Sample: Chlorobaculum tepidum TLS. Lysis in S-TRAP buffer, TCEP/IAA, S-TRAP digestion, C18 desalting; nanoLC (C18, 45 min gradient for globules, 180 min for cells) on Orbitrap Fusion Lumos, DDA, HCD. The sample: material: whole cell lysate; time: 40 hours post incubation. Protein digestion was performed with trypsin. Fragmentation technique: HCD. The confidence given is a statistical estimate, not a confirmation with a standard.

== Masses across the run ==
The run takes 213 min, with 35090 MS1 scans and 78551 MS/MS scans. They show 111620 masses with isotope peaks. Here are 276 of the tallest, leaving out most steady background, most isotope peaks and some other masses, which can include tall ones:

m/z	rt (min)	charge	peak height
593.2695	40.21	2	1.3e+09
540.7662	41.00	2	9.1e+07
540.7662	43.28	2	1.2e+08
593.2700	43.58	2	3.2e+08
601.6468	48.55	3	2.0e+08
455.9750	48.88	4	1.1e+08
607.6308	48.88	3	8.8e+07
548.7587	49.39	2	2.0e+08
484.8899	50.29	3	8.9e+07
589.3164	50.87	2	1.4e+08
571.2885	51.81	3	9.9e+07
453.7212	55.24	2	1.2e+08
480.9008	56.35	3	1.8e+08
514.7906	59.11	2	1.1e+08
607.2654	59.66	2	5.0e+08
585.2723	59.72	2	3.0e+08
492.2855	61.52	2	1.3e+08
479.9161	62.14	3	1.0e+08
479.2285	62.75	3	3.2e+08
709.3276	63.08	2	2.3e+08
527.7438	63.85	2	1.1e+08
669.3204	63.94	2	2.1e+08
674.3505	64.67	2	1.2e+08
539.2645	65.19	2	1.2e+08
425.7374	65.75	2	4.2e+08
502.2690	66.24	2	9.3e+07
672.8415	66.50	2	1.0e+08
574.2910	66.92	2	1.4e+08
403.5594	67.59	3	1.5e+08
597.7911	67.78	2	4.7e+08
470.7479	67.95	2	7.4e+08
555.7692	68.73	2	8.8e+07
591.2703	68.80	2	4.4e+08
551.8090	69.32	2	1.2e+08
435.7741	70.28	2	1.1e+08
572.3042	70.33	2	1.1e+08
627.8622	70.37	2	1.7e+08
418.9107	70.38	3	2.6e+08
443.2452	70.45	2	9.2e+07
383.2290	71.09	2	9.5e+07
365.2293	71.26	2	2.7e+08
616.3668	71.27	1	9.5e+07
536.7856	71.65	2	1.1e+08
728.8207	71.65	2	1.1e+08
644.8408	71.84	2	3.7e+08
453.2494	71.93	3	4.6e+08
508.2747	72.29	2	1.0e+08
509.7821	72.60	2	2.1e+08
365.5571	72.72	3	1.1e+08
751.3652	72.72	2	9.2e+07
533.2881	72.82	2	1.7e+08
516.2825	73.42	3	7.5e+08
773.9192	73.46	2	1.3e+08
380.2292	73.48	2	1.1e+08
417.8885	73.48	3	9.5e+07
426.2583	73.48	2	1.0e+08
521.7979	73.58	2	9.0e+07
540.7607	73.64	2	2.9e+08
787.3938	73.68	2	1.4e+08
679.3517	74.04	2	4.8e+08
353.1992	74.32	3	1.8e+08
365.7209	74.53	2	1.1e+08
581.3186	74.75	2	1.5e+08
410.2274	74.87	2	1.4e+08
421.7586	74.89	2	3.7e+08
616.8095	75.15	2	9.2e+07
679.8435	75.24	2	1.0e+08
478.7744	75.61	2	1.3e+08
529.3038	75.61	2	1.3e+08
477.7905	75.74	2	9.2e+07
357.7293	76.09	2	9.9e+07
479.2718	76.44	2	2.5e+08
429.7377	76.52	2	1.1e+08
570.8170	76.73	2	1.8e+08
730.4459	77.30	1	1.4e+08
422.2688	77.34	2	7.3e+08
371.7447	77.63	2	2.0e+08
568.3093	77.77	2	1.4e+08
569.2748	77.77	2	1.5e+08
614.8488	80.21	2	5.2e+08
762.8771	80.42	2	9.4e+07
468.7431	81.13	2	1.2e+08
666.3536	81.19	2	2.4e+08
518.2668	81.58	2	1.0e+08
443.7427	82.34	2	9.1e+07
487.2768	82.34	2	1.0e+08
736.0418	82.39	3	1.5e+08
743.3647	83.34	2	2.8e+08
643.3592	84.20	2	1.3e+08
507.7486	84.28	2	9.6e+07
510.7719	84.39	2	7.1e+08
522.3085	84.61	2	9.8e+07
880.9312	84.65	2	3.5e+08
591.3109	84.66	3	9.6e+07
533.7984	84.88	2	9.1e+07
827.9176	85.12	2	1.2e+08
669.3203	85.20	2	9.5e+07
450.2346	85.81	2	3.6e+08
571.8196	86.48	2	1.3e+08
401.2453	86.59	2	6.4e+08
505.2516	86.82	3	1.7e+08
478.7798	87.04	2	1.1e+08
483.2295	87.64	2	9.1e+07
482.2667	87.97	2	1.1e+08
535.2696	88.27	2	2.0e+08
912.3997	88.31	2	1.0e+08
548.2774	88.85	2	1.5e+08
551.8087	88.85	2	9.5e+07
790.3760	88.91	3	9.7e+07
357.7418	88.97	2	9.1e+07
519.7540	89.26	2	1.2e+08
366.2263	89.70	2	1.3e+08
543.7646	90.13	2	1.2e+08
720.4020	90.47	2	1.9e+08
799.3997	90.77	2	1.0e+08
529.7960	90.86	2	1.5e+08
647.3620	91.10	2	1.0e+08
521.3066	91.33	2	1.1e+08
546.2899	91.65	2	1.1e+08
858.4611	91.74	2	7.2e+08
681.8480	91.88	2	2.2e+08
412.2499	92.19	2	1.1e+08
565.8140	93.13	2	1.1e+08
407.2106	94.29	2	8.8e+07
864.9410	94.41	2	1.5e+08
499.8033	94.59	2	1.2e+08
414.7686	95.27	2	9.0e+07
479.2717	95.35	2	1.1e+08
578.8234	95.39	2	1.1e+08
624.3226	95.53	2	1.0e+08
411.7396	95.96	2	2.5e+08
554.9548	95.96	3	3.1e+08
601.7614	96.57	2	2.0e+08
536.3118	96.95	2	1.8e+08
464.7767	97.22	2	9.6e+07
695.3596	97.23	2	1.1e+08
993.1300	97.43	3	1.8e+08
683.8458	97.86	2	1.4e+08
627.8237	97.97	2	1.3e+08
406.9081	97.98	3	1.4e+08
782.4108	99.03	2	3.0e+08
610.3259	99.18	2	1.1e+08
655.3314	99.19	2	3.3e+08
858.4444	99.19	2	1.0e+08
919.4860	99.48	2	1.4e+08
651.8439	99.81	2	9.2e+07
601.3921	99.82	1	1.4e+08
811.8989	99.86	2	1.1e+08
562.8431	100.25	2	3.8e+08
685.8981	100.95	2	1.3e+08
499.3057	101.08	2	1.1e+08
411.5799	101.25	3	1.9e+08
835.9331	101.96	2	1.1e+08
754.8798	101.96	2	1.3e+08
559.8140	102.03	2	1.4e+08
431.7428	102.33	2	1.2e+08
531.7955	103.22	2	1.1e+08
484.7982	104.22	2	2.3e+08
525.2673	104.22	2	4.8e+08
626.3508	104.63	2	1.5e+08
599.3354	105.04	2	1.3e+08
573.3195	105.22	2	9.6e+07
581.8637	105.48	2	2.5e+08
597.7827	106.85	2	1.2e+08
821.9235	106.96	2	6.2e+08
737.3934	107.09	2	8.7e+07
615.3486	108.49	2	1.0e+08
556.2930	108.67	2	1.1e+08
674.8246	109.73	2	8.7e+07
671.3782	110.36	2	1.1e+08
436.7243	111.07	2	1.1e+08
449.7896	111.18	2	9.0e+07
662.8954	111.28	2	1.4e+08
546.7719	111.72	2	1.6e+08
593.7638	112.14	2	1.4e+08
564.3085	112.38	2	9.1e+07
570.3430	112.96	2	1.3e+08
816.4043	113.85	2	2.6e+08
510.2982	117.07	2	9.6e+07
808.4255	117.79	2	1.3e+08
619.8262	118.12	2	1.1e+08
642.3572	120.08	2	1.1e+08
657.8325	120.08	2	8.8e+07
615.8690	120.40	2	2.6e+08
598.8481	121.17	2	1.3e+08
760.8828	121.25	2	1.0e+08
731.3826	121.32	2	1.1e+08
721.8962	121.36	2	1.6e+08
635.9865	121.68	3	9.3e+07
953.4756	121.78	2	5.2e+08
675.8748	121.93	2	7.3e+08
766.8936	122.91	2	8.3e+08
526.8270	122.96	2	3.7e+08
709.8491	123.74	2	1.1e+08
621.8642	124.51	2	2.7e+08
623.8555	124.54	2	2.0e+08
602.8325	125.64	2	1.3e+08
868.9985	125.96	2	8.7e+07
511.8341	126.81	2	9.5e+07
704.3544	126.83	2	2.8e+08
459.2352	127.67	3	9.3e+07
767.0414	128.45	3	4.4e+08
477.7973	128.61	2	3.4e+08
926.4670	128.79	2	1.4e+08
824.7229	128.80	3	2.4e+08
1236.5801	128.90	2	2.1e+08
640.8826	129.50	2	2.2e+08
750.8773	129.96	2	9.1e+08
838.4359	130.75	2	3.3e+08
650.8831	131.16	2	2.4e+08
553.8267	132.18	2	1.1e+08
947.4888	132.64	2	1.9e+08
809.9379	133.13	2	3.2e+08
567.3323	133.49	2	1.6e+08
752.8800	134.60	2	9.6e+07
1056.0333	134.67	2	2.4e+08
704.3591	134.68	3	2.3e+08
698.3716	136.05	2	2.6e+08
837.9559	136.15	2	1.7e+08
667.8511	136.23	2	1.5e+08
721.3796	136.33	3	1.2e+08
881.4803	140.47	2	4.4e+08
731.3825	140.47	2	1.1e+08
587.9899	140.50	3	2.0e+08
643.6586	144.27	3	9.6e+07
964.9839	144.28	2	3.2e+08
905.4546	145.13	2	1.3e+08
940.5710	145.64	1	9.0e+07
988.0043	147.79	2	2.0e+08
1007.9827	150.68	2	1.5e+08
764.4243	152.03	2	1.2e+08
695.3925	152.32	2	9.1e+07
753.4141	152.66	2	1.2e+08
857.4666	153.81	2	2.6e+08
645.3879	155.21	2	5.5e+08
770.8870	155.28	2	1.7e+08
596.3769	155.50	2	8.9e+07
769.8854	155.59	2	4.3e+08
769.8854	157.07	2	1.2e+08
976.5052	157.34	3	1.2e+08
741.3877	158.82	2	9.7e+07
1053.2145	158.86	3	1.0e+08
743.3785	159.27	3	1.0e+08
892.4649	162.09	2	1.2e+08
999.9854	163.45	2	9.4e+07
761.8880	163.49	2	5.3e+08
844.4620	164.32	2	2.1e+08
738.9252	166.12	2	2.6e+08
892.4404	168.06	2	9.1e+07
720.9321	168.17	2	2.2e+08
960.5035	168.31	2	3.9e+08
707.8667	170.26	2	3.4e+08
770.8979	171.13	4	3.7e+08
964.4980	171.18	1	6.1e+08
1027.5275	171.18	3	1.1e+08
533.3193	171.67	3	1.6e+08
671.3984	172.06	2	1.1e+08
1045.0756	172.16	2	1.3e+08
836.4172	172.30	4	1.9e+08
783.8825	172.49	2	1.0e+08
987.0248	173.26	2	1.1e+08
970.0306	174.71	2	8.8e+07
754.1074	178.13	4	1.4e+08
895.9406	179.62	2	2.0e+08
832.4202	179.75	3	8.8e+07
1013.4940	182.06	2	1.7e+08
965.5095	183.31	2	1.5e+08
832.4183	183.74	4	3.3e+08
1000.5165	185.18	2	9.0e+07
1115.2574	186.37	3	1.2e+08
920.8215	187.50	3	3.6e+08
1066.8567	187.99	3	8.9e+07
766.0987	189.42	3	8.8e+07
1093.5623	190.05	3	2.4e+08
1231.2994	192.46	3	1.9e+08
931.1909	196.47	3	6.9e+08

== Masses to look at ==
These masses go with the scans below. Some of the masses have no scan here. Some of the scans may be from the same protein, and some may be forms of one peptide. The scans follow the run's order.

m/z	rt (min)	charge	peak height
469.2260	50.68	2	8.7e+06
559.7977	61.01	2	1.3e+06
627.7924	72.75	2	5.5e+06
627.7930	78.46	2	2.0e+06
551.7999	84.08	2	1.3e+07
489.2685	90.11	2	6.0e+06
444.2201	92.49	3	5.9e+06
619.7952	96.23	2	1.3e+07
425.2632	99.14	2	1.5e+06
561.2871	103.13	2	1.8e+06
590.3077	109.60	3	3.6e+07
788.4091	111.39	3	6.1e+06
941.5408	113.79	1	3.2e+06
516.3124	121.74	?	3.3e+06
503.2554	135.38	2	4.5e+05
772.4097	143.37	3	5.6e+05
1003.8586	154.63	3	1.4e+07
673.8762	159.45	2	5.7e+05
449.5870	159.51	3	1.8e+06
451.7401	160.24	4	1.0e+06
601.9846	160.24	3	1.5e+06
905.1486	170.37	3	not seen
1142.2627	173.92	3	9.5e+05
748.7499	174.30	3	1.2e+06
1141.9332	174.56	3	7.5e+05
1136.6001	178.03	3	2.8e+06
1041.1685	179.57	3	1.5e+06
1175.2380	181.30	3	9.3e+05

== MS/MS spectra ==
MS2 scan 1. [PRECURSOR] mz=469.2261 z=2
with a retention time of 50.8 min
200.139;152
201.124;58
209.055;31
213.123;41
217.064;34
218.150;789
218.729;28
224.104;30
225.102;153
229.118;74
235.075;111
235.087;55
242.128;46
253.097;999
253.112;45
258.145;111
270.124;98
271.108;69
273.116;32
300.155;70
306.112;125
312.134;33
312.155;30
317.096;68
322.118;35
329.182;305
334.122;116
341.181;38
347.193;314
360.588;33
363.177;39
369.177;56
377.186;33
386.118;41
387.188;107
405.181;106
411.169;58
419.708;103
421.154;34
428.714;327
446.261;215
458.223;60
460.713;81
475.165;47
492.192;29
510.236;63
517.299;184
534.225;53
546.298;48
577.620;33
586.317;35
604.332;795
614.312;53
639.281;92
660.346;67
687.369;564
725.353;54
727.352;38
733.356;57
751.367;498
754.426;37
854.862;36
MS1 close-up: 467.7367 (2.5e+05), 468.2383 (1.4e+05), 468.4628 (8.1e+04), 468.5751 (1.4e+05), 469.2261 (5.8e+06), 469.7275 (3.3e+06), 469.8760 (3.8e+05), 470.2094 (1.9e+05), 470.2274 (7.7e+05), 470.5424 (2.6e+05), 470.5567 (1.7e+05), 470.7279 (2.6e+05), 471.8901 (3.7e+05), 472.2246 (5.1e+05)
Annotated peaks: y2 +AK (218.150); y3 +E (347.193); y4 +V (446.261); y5 +A (517.299); y6 +S (604.332); y7 +M[+15.9949] (751.367); b2 +WM[+15.9949] (334.122); b3 +S (421.154); b4 +A (492.192); y2-H2O (200.139); y2-NH3 (201.124); y3-H2O (329.182); y6-H2O (586.317); y7-CH4SO (687.369); y7-H2O (733.356); b2-CH4SO (270.124); precursor-NH3++ (460.713); int. M[+15.9949]S-H2O (217.064); int. VE (229.118); int. M[+15.9949]S (235.075); int. SAV (258.145); int. AVE (300.155); int. M[+15.9949]SA (306.112); int. SAVE (387.188); int. M[+15.9949]SAV (405.181)
Putative peptide: WM[+15.9949]SAVEAK, almost certain

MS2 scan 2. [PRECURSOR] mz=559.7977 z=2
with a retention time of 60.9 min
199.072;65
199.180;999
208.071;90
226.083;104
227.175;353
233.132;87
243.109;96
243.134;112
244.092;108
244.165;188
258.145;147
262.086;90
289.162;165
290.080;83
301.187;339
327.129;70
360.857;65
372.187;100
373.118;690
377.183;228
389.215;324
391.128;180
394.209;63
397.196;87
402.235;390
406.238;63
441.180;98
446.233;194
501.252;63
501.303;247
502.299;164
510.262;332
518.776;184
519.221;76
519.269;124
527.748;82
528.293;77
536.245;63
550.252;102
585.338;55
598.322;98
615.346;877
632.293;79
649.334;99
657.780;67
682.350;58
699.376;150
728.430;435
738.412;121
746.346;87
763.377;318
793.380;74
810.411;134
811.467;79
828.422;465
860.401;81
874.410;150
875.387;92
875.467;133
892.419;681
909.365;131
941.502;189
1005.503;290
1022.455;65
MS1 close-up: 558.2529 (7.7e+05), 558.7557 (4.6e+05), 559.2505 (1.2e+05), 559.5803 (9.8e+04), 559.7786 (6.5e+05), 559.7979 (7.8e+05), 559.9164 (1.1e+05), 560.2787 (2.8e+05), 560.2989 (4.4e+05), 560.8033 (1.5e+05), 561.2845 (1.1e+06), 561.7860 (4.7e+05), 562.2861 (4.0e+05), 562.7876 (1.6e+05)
Annotated peaks: y3 +NQK (389.215); y4 +I (502.299); y5 +M[+15.9949] (649.334); y6 +N (763.377); y7 +E (892.419); y8 +L (1005.503); b2 +IL (227.175); y2-NH3 (258.145); y3-NH3 (372.187); y5-CH4SO (585.338); y6-CH4SO (699.376); y6-NH3 (746.346); y7-CH4SO (828.422); y7-H2O (874.410); y7-NH3 (875.387); y8-CH4SO (941.502); a2 (199.180); int. ENM[+15.9949]-H2O (373.118); int. ENM[+15.9949] (391.128)
Putative peptide: ILENM[+15.9949]INQK, almost certain

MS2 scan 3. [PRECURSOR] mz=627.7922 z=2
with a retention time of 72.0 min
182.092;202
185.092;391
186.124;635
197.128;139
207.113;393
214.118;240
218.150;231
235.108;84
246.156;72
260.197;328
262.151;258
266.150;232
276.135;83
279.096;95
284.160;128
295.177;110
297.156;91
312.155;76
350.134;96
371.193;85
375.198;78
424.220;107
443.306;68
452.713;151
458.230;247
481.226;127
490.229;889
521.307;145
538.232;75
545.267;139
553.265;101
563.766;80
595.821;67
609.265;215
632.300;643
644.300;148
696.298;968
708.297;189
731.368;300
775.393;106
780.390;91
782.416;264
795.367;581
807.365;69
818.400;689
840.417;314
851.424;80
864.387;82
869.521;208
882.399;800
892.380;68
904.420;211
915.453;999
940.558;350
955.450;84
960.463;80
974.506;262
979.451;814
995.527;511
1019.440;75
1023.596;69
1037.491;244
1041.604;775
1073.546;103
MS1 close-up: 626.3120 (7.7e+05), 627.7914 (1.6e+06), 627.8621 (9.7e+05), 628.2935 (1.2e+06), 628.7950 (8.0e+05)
Annotated peaks: y2 +SR (262.151); y4 +M[+15.9949]E (538.232); y5 +A (609.265); y6 +S (696.298); y7 +V (795.367); y8 +S (882.399); y9 +P (979.451); y9++ (490.229); y10++ +F (563.766); b3 +AGF (276.135); b9 (864.387); y5-CH4SO (545.267); y6-CH4SO (632.300); y7-CH4SO (731.368); y8-CH4SO (818.400); y9-CH4SO (915.453); y9-CH4SO++ (458.230); y9-H2O++ (481.226); int. PSV-H2O (266.150); int. PSV (284.160); int. PSVS (371.193)
Putative peptide: AGFPSVSAM[+15.9949]ESR, almost certain

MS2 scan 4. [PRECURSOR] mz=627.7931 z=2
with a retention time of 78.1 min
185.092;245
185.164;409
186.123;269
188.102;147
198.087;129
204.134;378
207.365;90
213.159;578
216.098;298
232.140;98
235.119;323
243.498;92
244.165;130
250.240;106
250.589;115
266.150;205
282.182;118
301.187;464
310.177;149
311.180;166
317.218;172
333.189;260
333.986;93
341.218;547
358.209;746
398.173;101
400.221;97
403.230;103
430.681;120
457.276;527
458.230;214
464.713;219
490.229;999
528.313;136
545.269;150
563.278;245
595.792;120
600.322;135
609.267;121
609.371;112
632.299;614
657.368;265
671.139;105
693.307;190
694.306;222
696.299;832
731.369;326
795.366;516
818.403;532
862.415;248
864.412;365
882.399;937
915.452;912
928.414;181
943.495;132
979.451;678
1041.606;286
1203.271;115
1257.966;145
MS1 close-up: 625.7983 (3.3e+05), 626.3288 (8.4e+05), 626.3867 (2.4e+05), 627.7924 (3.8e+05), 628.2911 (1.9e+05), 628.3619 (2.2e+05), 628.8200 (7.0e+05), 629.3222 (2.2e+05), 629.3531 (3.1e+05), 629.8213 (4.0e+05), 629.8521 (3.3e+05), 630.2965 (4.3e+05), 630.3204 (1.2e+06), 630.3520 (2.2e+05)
Same precursor as scan 3, but 6 min later. Recurring here: scan 3's y5, y6, y7, y8, y9 and y9++.
Annotated peaks: y5 (609.267); y6 +S (696.299); y7 +V (795.366); y8 +S (882.399); y9 +P (979.451); y9++ (490.229); y5-CH4SO (545.269); y6-CH4SO (632.299); y7-CH4SO (731.369); y8-CH4SO (818.403); y9-CH4SO (915.452); y9-CH4SO++ (458.230); precursor-CH4SO++ (595.792)
Putative peptide: AGFPSVSAM[+15.9949]ESR, highly likely

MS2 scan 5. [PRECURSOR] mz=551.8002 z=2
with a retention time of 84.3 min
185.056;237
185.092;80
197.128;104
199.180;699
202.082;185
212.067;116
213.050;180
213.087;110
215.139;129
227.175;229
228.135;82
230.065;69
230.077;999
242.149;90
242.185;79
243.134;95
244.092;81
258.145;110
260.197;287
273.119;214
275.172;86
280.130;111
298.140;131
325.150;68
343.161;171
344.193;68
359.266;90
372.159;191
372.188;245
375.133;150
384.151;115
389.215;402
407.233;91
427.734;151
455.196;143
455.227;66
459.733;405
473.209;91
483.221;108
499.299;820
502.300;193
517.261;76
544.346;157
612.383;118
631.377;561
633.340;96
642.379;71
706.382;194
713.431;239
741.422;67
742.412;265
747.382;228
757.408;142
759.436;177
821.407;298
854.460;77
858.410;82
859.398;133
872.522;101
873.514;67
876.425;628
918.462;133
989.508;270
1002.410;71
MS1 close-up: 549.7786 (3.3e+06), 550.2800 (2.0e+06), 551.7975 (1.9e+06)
Relative to scan 2, this peptide measures about 15.99 Da lighter. Shared peaks include scan 2's b2, y3 and y4. Shifted by that mass: that scan's y5 to 633.340, y6 to 747.382, y7 to 876.425, y8 to 989.508.
Annotated peaks: y2 +QK (275.172); y3 +N (389.215); y4 +I (502.300); y5 +M (633.340); y6 +N (747.382); y7 +E (876.425); y8 +L (989.508); b2 +IL (227.175); y2-NH3 (258.145); y3-NH3 (372.188); y7-H2O (858.410); y7-NH3 (859.398); a2 (199.180); int. ENM (375.133)
Putative peptide: ILENMINQK, almost certain

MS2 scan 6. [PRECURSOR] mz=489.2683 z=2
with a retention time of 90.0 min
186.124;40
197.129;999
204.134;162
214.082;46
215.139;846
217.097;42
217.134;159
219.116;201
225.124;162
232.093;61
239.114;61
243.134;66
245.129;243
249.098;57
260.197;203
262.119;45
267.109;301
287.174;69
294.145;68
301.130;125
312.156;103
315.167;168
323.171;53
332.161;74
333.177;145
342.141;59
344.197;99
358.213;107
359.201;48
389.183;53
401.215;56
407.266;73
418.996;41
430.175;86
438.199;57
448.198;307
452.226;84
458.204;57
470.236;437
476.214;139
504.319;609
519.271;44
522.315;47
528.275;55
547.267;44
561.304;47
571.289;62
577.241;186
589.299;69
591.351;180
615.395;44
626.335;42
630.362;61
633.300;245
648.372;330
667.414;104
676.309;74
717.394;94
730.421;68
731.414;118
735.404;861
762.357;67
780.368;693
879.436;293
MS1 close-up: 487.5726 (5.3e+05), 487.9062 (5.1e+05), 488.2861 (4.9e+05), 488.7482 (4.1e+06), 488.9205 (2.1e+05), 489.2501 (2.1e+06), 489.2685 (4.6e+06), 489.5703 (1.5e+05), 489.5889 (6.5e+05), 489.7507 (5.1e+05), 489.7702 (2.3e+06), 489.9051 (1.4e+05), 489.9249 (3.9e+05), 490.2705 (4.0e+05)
Annotated peaks: y2 +IK (260.197); y3 +F (407.266); y4 +P (504.319); y5 +S (591.351); y6 +G (648.372); y7 +S (735.404); b2 +EL (243.134); y5-H2O++ (287.174); y6-H2O (630.362); y7-H2O (717.394); y7-H2O++ (359.201); b2-H2O (225.124); b3-H2O (312.156); a2 (215.139); int. SGS-H2O (214.082); int. SGS (232.093); int. SPF (332.161); int. PFI (358.213); int. GSPF (389.183)
Putative peptide: ELSGSPFIK, almost certain

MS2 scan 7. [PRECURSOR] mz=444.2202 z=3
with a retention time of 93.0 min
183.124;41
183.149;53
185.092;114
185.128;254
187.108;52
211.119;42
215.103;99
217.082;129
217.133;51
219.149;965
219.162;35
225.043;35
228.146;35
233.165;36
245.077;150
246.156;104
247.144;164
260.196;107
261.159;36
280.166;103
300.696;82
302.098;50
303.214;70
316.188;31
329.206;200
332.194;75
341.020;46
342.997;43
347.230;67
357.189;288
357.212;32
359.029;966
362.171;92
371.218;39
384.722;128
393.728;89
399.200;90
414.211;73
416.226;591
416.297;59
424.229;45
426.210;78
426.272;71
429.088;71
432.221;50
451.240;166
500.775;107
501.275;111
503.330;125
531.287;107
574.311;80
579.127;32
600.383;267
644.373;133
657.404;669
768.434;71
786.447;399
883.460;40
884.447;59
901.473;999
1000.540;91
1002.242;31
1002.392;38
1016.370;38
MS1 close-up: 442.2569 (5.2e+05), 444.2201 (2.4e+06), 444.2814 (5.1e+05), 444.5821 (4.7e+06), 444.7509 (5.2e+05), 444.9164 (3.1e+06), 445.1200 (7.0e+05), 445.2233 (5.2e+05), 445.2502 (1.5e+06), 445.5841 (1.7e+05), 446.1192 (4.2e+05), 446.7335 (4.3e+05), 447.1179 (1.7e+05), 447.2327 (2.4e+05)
Annotated peaks: none
Putative peptide: no peptide assigned
Seems to contain ions of: AIFVDEGPSLKR (3+), giving b2 (185.128); y2 (303.214); y3 (416.297); y4 (503.330); y5 (600.383); y6 (657.404); y7 (786.447); y8 (901.473); y9 (1000.540)

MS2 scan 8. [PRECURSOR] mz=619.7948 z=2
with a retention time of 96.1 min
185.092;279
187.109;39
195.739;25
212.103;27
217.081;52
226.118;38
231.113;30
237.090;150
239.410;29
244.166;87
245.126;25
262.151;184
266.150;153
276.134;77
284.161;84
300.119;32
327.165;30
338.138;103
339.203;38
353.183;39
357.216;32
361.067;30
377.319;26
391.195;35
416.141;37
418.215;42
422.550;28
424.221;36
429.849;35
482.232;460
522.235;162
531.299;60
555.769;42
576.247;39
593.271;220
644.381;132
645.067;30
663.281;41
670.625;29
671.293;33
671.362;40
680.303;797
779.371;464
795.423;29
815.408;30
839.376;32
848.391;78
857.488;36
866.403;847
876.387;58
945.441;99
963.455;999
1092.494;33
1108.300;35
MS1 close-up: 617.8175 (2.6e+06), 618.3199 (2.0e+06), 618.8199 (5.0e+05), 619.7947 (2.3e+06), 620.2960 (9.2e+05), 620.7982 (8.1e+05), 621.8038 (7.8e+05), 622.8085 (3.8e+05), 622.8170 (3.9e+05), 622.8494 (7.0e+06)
Against scan 3, the neutral mass is about 15.99 Da lighter. Shared peaks include scan 3's b3 and y2. Moved by the same mass: that scan's b9 to 848.391, y4 to 522.235, y5 to 593.271, y6 to 680.303, y7 to 779.371.
Annotated peaks: y2 +SR (262.151); y3 +E (391.195); y4 +M (522.235); y5 +A (593.271); y6 +S (680.303); y7 +V (779.371); y8 +S (866.403); y9 +P (963.455); y9++ (482.232); y10++ +F (555.769); b3 +AGF (276.134); b9 (848.391); y2-NH3 (245.126); y5-NH3 (576.247); y6-NH3 (663.281); y9-H2O (945.441); int. PS (185.092); int. SV (187.109); int. ES (217.081); int. PSV-H2O (266.150); int. PSV (284.161)
Putative peptide: AGFPSVSAMESR, almost certain

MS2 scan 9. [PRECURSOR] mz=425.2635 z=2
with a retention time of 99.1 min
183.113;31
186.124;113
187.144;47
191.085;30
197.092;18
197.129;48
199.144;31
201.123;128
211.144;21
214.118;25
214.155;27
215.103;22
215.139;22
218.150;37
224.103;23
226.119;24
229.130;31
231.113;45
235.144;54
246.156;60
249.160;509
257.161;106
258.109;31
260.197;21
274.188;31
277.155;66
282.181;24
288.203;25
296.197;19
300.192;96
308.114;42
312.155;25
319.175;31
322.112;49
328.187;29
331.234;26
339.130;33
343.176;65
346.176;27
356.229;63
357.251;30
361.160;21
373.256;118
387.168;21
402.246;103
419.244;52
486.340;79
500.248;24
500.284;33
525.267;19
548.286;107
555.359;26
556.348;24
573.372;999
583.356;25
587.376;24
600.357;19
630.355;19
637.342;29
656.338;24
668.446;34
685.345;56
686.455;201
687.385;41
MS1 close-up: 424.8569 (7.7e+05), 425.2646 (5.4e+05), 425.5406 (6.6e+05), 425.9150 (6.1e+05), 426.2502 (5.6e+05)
Annotated peaks: y2 +VR (274.188); y3 +V (373.256); y4 +I (486.340); y5 +S (573.372); y6 +L (686.455); b2 +YL (277.155); y2-NH3 (257.161); y3-NH3 (356.229); y5-H2O (555.359); y5-NH3 (556.348); y6-H2O (668.446); b3-H2O (346.176); a2 (249.160); int. LS-H2O (183.113); int. VV (199.144); int. LS (201.123); int. SIV-H2O (282.181); int. SIV (300.192)
Putative peptide: YLSIVVR, almost certain

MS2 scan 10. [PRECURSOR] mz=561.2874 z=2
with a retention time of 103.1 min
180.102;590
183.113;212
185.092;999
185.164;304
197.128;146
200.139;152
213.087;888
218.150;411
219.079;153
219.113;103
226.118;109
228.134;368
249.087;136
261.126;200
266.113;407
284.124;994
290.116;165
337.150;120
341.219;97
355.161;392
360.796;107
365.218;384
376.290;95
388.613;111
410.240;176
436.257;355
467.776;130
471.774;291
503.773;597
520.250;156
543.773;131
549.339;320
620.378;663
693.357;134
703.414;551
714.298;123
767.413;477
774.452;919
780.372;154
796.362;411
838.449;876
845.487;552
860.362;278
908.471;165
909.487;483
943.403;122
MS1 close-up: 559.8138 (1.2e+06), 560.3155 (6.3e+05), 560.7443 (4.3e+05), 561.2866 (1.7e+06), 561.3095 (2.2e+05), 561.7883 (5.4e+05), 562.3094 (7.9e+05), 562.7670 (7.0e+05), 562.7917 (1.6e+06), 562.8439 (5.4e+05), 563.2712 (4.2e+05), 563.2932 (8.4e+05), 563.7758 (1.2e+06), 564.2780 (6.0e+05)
Annotated peaks: y2 +AK (218.150); y3 +F (365.218); y4 +A (436.257); y5 +L (549.339); y6 +A (620.378); y7 +M[+15.9949] (767.413); y8 +A (838.449); y9 +A (909.487); y10++ +P (503.773); b2 +DP (213.087); b3 +A (284.124); b4 +A (355.161); y2-H2O (200.139); y7-CH4SO (703.414); y8-CH4SO (774.452); y9-CH4SO (845.487); y10-CH4SO++ (471.774); b3-H2O (266.113); b4-H2O (337.150); b8-CH4SO (693.357); a2 (185.092); int. AM[+15.9949] (219.079); int. AF (219.113); int. AAM[+15.9949] (290.116)
Putative peptide: DPAAM[+15.9949]ALAFAK, almost certain

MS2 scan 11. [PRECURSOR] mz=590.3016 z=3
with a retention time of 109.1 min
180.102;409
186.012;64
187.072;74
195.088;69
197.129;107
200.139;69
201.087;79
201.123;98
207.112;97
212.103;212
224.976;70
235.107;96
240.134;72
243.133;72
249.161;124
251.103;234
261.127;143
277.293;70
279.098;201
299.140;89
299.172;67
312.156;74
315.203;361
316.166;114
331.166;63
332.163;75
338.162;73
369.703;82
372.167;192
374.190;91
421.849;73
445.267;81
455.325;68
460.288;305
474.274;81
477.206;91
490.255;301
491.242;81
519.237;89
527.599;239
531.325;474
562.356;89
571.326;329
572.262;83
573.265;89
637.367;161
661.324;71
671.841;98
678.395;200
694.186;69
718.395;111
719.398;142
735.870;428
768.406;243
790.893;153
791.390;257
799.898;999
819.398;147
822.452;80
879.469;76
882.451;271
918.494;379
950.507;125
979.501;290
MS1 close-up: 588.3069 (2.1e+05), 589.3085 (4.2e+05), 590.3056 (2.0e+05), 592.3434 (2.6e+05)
Annotated peaks: y4 (460.288); y5 +A (531.325); y6 +F (678.395); y8 +GS (822.452); y9 +G (879.469); y10 +A (950.507); y13++ +QLE[+21.9819] (671.841); y14++ +Q (735.870); y15++ +Q (799.898); b3 +AVQ (299.172); b7 (819.398); y15-H2O++ (790.893); y15-NH3++ (791.390)
Putative peptide: AVQQQLEAGGSFATLAR, carrying a sodium ion in place of a proton (+21.982 Da) at an undetermined site, highly likely

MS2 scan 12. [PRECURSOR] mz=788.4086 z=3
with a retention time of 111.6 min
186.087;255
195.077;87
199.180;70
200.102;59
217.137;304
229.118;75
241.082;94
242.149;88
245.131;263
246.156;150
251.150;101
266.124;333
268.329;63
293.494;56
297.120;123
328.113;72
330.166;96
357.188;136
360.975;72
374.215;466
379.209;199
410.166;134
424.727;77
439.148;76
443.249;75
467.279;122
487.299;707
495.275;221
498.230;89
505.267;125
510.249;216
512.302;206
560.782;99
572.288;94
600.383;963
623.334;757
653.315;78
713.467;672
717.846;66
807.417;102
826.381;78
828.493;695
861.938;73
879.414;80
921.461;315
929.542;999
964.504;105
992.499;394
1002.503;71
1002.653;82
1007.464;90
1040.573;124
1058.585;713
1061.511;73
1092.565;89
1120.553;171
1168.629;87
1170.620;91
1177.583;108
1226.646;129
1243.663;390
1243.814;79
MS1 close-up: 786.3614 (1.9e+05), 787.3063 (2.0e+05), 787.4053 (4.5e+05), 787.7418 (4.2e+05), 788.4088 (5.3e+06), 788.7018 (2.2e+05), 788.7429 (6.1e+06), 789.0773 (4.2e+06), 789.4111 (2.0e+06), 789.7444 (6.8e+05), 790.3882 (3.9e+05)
Annotated peaks: y2 +AR (246.156); y3 +Q (374.215); y4 +I (487.299); y5 +L (600.383); y6 +I (713.467); y7 +D (828.493); y8 +T (929.542); y9 +E (1058.585); y11 +GQ (1243.663); b2 +IM (245.131); b4 +IH (495.275); b5 +Q (623.334); b7 +PS (807.417); b9 +GG (921.461); b10 +A (992.499); b11 +Q (1120.553); b11++ (560.782); b12 +G (1177.583); b14++ +QE (717.846); y3-NH3 (357.188); y9-H2O (1040.573); y10-H2O (1168.629); y11-NH3 (1226.646); y17-H2O++ (861.938); a2 (217.137); a4 (467.279); a10 (964.504); a11 (1092.565); int. QG (186.087); int. AQ (200.102); int. DI (229.118); int. IQ (242.149); int. IH (251.150); int. HQ (266.124); int. TDI (330.166); int. IHQ (379.209); int. TDIL (443.249); int. PSGGAQ (498.230); int. MIHQ (510.249)
Putative peptide: IMIHQPSGGAQGQETDILIQAR, almost certain

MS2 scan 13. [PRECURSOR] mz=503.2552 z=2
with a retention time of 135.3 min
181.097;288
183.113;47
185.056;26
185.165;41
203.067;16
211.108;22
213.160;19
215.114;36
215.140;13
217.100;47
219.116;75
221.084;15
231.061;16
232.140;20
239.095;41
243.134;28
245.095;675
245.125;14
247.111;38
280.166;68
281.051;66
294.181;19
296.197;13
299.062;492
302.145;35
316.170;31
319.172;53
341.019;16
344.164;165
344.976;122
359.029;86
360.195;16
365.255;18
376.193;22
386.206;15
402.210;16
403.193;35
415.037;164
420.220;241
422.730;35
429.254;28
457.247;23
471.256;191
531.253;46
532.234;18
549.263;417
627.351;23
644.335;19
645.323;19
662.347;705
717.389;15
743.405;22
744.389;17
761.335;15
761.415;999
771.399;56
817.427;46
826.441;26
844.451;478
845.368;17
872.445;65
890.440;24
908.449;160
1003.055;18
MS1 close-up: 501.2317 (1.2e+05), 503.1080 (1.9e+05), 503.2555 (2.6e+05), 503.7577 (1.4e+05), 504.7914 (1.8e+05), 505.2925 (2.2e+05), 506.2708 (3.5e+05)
Annotated peaks: y2 +GR (232.140); y3 +S (319.172); y4 +T (420.220); y5 +E (549.263); y6 +I (662.347); y7 +V (761.415); y8 +M[+15.9949] (908.449); b2 +PM[+15.9949] (245.095); b3 +V (344.164); b4 +I (457.247); y2-NH3 (215.114); y3-NH3 (302.145); y4-H2O (402.210); y4-NH3 (403.193); y5-H2O (531.253); y5-NH3 (532.234); y6-H2O (644.335); y6-NH3 (645.323); y7-H2O (743.405); y7-NH3 (744.389); y8-CH4SO (844.451); y8-H2O (890.440); b2-CH4SO (181.097); b3-CH4SO (280.166); a2 (217.100); a3 (316.170); a4 (429.254); precursor-CH4SO++ (471.256); int. VI-CO (185.165); int. VI (213.160); int. IE-CO (215.140); int. M[+15.9949]V-CO (219.116); int. IE (243.134); int. M[+15.9949]V (247.111); int. M[+15.9949]VI (360.195)
Putative peptide: PM[+15.9949]VIETSGR, almost certain

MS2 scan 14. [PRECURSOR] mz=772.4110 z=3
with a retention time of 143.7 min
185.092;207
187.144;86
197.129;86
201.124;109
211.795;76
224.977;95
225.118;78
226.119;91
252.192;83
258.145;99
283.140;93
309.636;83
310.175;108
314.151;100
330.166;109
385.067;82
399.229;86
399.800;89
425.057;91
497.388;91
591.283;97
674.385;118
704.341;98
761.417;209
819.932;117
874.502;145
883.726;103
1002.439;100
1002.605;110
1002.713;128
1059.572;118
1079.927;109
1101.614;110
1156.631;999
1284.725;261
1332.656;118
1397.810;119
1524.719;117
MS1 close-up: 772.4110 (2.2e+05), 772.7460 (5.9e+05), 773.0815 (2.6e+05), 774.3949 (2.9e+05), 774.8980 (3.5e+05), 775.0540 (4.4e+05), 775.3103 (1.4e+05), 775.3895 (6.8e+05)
Annotated peaks: y6 (674.385); y7 +S (761.417); y8 +I (874.502); y10 +GQ (1059.572); y11 +P (1156.631); y12 +K (1284.725); y13 +L (1397.810); b2 +PS (185.092); b3-H2O (314.151); int. IS (201.124); int. ASV (258.145); int. PGQ (283.140); int. VET (330.166)
Putative peptide: PSFEEAASVLKPGQISGIVETR, highly likely

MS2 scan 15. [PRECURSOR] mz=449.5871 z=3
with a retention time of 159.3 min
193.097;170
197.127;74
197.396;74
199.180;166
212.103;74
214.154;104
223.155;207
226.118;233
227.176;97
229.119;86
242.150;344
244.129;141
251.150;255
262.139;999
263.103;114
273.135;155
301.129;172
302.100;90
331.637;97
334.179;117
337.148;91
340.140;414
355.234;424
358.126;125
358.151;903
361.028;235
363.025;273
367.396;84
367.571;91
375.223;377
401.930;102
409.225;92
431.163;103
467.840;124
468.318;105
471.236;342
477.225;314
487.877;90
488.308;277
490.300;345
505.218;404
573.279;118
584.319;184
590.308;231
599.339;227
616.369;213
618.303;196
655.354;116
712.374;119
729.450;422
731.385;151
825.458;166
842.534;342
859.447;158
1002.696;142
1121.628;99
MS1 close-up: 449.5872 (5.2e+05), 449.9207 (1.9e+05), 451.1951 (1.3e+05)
Annotated peaks: y2 +DK (262.139); y3 +I (375.223); y4 +L (488.308); y5 +Q (616.369); y6 +I (729.450); y7 +I (842.534); y8++ +H (490.300); b4 (505.218); b5 +I (618.303); b6 +I (731.385); b7 +Q (859.447); y2-H2O (244.129); y5-NH3 (599.339); a4 (477.225); a5 (590.308); int. IIQ (355.234); int. GYH (358.151); int. IIQL (468.318); int. GYHI (471.236)
Putative peptide: FGYHIIQLIDK, almost certain

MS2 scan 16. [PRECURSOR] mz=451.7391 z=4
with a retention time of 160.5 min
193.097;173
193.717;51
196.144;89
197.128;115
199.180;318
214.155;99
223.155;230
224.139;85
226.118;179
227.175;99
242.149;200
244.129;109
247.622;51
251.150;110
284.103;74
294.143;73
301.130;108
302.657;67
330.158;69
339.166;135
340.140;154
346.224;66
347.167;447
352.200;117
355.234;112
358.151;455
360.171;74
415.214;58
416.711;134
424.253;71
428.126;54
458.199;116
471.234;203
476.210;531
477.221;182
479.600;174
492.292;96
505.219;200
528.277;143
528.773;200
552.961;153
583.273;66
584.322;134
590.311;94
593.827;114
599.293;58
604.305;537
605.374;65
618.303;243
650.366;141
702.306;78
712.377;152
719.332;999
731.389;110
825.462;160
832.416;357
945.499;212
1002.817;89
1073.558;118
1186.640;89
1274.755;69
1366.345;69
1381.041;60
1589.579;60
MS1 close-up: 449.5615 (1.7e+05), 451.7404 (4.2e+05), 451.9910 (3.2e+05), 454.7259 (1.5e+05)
Against scan 15, this peptide measures about 457.19 Da heavier. Recurring here: scan 15's b4, b5 and b6. Moved by the same mass: that scan's y2 to 719.332 (y6 here), y3 to 832.416 (y7 here), y4 to 945.499 (y8 here), y5 to 1073.558 (y9 here), y6 to 1186.640 (y10 here).
Annotated peaks: y3 +GDR (347.167); y4 +E (476.210); y5 +K (604.305); y5++ (302.657); y6 +D (719.332); y6++ (360.171); y7 +I (832.416); y7++ (416.711); y8 +L (945.499); y9 +Q (1073.558); y10 +I (1186.640); y10++ (593.827); y11++ +I (650.366); y12+++ +H (479.600); y14+++ +GY (552.961); b4 (505.219); b5 +I (618.303); b6 +I (731.389); y4-H2O (458.199); y5-NH3++ (294.143); y6-NH3 (702.306); y9-H2O++ (528.277); y9-NH3++ (528.773); a4 (477.221); a5 (590.311); int. II-CO (199.180); int. IQ-CO (214.155); int. HI-CO (223.155); int. II (227.175); int. IQ (242.149); int. DK (244.129); int. HI (251.150); int. YH (301.130); int. IIQ (355.234); int. GYH (358.151); int. GYHI (471.234); int. HIIQ (492.292)
Putative peptide: FGYHIIQLIDKEGDR, almost certain

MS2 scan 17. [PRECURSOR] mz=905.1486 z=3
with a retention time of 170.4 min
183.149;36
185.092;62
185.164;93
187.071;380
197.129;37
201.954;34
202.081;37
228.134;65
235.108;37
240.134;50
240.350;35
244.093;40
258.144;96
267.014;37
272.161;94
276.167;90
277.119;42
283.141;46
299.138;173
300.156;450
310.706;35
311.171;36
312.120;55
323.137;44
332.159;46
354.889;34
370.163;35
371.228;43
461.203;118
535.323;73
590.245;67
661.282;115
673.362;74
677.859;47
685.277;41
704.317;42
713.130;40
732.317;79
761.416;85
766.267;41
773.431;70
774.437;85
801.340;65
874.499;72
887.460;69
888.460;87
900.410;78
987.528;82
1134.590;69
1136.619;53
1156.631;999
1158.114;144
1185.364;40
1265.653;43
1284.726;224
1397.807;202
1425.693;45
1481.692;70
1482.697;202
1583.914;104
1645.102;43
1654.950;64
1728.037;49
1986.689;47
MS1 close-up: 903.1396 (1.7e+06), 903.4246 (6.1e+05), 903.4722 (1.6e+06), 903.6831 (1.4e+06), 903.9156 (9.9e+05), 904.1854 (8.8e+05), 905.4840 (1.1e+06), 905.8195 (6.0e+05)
Relative to scan 14, this peptide measures about 398.21 Da heavier. The peaks in common include that scan's y7, y8, y11, y12 and y13.
Annotated peaks: y2 +TR (276.167); y7 (761.416); y8 +I (874.499); y11 +PGQ (1156.631); y12 +K (1284.726); y13 +L (1397.807); y15 +SV (1583.914); y16 +A (1654.950); y22++ (1158.114); b2 +GE (187.071); b3 +L (300.156); a3 (272.161); int. PS (185.092); int. VP (197.129); int. SF (235.108); int. ASV-H2O (240.134); int. ASV (258.144); int. FE (277.119); int. PGQ (283.141); int. PSF (332.159); int. ASVL (371.228); int. PSFE (461.203); int. PSFEE (590.245); int. PSFEEA (661.282)
Putative peptide: GELVPSFEEAASVLKPGQISGIVETR, highly likely

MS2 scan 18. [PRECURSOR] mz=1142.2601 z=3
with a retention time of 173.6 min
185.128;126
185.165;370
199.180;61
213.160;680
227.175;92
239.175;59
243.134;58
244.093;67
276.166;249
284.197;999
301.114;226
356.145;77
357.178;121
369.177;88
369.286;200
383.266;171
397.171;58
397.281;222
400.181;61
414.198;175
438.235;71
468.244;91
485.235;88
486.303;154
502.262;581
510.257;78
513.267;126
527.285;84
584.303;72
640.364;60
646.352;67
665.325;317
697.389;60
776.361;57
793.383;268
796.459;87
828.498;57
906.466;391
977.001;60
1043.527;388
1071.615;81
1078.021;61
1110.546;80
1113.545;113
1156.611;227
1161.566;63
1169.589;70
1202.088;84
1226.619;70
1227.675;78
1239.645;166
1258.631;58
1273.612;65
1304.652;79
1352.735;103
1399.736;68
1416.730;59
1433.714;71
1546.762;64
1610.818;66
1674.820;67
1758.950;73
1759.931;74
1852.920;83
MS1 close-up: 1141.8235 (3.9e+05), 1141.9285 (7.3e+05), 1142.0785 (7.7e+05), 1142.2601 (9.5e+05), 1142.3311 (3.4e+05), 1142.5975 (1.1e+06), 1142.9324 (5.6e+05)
Annotated peaks: y2 +TR (276.166); y4 +PE (502.262); y5 +Y (665.325); y6 +Q (793.383); y7 +L (906.466); y8 +H (1043.527); y9 +L (1156.611); y11 +LM[+15.9949] (1416.730); y13 +Q[+0.9840]E (1674.820); y20++ (1202.088); y21++ +I (1258.631); b2 +IV (213.160); b3 +A (284.197); b4 +I (397.281); b8 (796.459); y4-NH3 (485.235); y6-NH3 (776.361); y8-H2O++ (513.267); y10-CH4SO (1239.645); y11-CH4SO (1352.735); y13-CH4SO (1610.818); y21-CH4SO++ (1226.619); a2 (185.165); a4 (369.286); int. AI (185.128); int. II-CO (199.180); int. II (227.175); int. EI (243.134); int. NE (244.093); int. GNE (301.114); int. NEI (357.178); int. VAIV (383.266); int. VGNE (400.181); int. GNEI (414.198)
Putative peptide: IVAIVGNEIILASDVNEQ[+0.9840]ELM[+15.9949]LHLQYPETR, about even; or IVAIVGNEIILASDVN[+0.9840]EQELM[+15.9949]LHLQYPETR, less likely
Same sequence; the site is what is uncertain.

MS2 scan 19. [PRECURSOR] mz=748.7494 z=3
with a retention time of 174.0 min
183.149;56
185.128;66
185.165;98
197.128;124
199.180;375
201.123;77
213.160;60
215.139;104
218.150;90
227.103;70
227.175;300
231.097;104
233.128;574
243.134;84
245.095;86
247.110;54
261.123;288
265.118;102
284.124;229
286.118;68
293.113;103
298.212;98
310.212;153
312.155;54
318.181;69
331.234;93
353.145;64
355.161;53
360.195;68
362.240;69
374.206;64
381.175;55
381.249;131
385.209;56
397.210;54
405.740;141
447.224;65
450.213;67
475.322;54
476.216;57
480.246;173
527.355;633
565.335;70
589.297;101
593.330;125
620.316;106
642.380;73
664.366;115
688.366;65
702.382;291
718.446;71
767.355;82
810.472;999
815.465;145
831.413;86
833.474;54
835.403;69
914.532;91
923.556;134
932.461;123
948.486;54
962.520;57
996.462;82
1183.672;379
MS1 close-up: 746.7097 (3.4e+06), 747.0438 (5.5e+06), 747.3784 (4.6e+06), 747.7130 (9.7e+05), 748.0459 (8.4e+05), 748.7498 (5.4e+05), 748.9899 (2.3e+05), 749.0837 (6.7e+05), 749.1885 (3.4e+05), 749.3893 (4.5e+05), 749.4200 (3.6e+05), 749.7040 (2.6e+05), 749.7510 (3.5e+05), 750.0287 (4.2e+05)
Annotated peaks: y2 +AK (218.150); y3 +L (331.234); y5 +PV (527.355); y6 +D (642.380); y8 +PA (810.472); y8++ (405.740); y9 +I (923.556); y11 +PY (1183.672); b2 +IL (227.175); b3 +A (298.212); b7 (702.382); b8 +I (815.465); b9 +V (914.532); y2-NH3 (201.123); a2 (199.180); int. LA (185.128); int. IV-CO (185.165); int. PV (197.128); int. IV (213.160); int. PY-CO (233.128); int. M[+15.9949]P (245.095); int. VM[+15.9949] (247.110); int. PY (261.123); int. PAD (284.124); int. PVL (310.212); int. DPV (312.155); int. GFI (318.181); int. IVM[+15.9949] (360.195); int. PYI (374.206); int. PADP (381.175); int. PVLA (381.249); int. LAAE (385.209); int. IPAD (397.210); int. EGFI (447.224); int. PADPV (480.246); int. PADPVL (593.330)
Putative peptide: ILAAEGFIVM[+15.9949]PYIPADPVLAK, almost certain

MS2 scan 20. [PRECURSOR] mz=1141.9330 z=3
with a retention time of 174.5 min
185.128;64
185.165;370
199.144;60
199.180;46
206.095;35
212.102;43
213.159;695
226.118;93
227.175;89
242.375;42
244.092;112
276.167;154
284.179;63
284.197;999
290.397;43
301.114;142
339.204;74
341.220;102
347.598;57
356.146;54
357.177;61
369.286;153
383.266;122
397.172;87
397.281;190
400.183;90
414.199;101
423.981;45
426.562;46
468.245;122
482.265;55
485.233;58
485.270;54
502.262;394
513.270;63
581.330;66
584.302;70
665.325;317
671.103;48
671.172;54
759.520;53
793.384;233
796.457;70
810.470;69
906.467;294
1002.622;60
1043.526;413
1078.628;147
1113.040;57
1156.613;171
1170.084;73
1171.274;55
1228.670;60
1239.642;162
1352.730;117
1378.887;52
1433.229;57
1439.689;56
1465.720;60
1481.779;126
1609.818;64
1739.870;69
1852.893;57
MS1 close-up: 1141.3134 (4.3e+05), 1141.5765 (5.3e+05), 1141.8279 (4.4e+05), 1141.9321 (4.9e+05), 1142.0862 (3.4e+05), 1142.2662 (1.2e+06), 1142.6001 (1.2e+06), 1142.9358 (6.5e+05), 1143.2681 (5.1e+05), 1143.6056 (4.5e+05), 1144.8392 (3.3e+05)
Annotated peaks: y2 +TR (276.167); y4 +PE (502.262); y5 +Y (665.325); y6 +Q (793.384); y7 +L (906.467); y8 +H (1043.526); y9 +L (1156.613); b2 +IV (213.159); b3 +A (284.197); b4 +I (397.281); b8 (796.457); y4-NH3 (485.233); y10-CH4SO (1239.642); y11-CH4SO (1352.730); y12-CH4SO (1481.779); a2 (185.165); a4 (369.286); int. AI (185.128); int. II-CO (199.180); int. II (227.175); int. NE (244.092); int. GNE (301.114); int. AIVG (341.220); int. NEI (357.177); int. VAIV (383.266); int. VGNE (400.183); int. GNEI (414.199)
Putative peptide: IVAIVGNEIILASDVNEQELM[+15.9949]LHLQYPETR, highly likely

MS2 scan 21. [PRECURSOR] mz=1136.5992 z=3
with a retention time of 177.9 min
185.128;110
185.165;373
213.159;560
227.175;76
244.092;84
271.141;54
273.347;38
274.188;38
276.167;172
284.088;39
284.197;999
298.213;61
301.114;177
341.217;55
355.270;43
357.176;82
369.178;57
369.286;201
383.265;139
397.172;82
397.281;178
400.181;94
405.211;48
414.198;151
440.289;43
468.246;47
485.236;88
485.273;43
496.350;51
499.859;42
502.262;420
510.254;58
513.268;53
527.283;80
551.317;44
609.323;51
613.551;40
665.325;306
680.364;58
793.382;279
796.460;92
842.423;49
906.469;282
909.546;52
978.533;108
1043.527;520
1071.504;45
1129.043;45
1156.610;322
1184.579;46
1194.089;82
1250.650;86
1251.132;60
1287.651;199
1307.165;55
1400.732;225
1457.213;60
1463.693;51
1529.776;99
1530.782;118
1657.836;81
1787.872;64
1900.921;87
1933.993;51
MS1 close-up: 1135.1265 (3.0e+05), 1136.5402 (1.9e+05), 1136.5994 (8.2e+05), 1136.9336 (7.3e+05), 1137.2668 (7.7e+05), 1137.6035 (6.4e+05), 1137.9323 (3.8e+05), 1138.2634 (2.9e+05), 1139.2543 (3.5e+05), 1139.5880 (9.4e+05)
Compared with scan 20, the neutral mass is about 16.00 Da lighter. Recurring here: scan 20's b8, y2, y4, y5, y6, y7, y8 and y9.
Annotated peaks: y2 +TR (276.167); y3 +E (405.211); y4 +P (502.262); y5 +Y (665.325); y6 +Q (793.382); y7 +L (906.469); y8 +H (1043.527); y9 +L (1156.610); y10 +M (1287.651); y11 +L (1400.732); y12 +E (1529.776); y13 +Q (1657.836); y15 +NE (1900.921); b2 +IV (213.159); b3 +A (284.197); b4 +I (397.281); b5 +V (496.350); b8 +GNE (796.460); b9 +I (909.546); y4-NH3 (485.236); y20-H2O++ (1184.579); a2 (185.165); a4 (369.286); int. AI (185.128); int. II (227.175); int. NE (244.092); int. VGN (271.141); int. ILA (298.213); int. GNE (301.114); int. AIVG (341.217); int. NEI (357.176); int. VAIV (383.265); int. VGNE (400.181); int. GNEI (414.198); y12 13C (1530.782)
Putative peptide: IVAIVGNEIILASDVNEQELMLHLQYPETR, almost certain

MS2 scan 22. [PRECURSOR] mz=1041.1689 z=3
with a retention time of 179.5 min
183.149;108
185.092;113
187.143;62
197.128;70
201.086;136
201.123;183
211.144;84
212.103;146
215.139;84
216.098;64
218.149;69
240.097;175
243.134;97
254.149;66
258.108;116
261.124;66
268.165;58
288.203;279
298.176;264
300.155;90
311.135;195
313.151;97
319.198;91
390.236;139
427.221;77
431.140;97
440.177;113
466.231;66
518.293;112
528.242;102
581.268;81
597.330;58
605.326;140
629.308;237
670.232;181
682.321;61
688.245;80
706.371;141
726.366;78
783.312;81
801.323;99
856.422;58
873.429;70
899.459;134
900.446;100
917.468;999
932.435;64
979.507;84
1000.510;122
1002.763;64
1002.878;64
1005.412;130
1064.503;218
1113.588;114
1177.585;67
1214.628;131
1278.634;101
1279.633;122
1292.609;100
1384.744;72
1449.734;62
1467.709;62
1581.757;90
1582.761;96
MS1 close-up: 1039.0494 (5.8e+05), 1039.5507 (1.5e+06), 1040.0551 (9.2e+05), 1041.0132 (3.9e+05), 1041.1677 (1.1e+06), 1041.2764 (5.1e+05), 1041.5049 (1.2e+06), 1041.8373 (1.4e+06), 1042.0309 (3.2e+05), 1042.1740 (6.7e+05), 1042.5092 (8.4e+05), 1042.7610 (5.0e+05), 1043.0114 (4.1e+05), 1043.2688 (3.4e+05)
Annotated peaks: y2 +AK (218.149); y3 +T (319.198); y4 +A (390.236); y6 +GA (518.293); y7 +S (605.326); y8 +T (706.371); y10 +PN (917.468); y11 +M[+15.9949] (1064.503); y12 +L (1177.585); y13 +T (1278.634); b2 +EQ (258.108); b6 (688.245); b7 +L (801.323); b9 +FG (1005.412); y2-NH3 (201.123); y10-H2O (899.459); y10-NH3 (900.446); y11-CH4SO (1000.510); y12-CH4SO (1113.588); y13-CH4SO (1214.628); y15-CH4SO (1384.744); b2-H2O (240.097); b3-H2O (311.135); b4-H2O (440.177); b6-H2O (670.232); b7-H2O (783.312); int. PL-CO (183.149); int. LT-CO (187.143); int. LT-H2O (197.128); int. AE (201.086); int. PL (211.144); int. PN (212.103); int. LT (215.139); int. NT (216.098); int. EI (243.134); int. GPL (268.165); int. PLS (298.176); int. IEG (300.155); int. PNT (313.151); int. PLSE (427.221); int. AEDD (431.140); int. PNTSGA (528.242); y13 13C (1279.633)
Putative peptide: EQAEDDLFGPLSEIEGLTLM[+15.9949]PNTSGAATAK, highly likely

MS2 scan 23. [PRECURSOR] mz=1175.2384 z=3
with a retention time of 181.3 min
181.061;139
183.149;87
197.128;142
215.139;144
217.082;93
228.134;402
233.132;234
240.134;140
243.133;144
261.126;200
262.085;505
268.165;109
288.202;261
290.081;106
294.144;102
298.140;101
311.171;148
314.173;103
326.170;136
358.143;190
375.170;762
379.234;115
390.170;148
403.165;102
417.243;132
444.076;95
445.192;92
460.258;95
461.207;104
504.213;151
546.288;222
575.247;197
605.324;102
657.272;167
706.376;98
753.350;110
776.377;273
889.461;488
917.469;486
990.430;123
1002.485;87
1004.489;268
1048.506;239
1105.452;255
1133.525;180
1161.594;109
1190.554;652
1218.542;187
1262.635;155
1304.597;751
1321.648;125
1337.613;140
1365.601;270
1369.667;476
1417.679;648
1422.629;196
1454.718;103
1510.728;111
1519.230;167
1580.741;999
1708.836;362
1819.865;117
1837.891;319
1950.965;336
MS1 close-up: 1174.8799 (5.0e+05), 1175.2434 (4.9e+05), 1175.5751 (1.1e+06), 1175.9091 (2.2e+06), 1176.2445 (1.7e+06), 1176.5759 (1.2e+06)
Annotated peaks: y7 (605.324); y8 +T (706.376); y10 +PN (917.469); y11 +M (1048.506); y12 +L (1161.594); y13 +T (1262.635); b8 (990.430); b9 +D (1105.452); b10 +L (1218.542); b11 +F (1365.601); b12 +G (1422.629); a11 (1337.613)
Putative peptide: FNREQAEDDLFGPLSEIEGLTLMPNTSGAATAK selected as M+1, highly likely

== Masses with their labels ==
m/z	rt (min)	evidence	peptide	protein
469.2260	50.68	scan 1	WM[+15.9949]SAVEAK	clpP
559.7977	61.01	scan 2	ILENM[+15.9949]INQK	surA
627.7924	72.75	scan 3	AGFPSVSAM[+15.9949]ESR	surA
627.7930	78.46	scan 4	AGFPSVSAM[+15.9949]ESR	surA
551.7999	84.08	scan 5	ILENMINQK	surA
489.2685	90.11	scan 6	ELSGSPFIK	thiG
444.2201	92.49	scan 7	no label	-
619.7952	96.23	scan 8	AGFPSVSAMESR	surA
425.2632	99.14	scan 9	YLSIVVR	P-II family protein (Q8KF33)
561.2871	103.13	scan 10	DPAAM[+15.9949]ALAFAK	thiG
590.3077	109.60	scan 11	AVQQQLEAGGSFATLAR, carrying a sodium ion in place of a proton (+21.982 Da) at an undetermined site	surA
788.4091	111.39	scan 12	IMIHQPSGGAQGQETDILIQAR	clpP
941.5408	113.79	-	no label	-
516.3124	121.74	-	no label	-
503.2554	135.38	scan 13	PM[+15.9949]VIETSGR	clpP
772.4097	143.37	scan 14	PSFEEAASVLKPGQISGIVETR	surA
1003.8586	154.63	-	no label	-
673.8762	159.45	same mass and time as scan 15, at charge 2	FGYHIIQLIDK	surA
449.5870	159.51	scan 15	FGYHIIQLIDK	surA
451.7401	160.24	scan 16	FGYHIIQLIDKEGDR	surA
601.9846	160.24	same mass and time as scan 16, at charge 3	FGYHIIQLIDKEGDR	surA
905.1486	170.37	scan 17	GELVPSFEEAASVLKPGQISGIVETR	surA
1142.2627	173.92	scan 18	IVAIVGNEIILASDVNEQ[+0.9840]ELM[+15.9949]LHLQYPETR (site uncertain)	surA
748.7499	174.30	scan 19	ILAAEGFIVM[+15.9949]PYIPADPVLAK	thiG
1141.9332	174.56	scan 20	IVAIVGNEIILASDVNEQELM[+15.9949]LHLQYPETR	surA
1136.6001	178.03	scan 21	IVAIVGNEIILASDVNEQELMLHLQYPETR	surA
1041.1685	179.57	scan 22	EQAEDDLFGPLSEIEGLTLM[+15.9949]PNTSGAATAK	thiG
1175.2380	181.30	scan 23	FNREQAEDDLFGPLSEIEGLTLMPNTSGAATAK selected as M+1	thiG

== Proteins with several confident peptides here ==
- Scans 1, 12 and 13: 3 peptides of ATP-dependent Clp protease proteolytic subunit (clpP, Q8KC73). These scans cover residues 30-38, 145-166 and 199-206 of its 225 residues.
- Scans 2, 3, 4, 5, 8, 11, 14, 15, 16, 17, 18, 20 and 21: 8 peptides of Peptidyl-prolyl cis-trans isomerase SurA (surA, Q8KAA2). These scans cover residues 31-60, 69-77, 108-119, 202-218 and 239-279 of its 438 residues.
- Scans 6, 10, 19, 22 and 23: 5 peptides of Thiazole synthase (thiG, Q8KEJ1). These scans cover residues 47-79, 90-98, 121-141 and 215-225 of its 259 residues.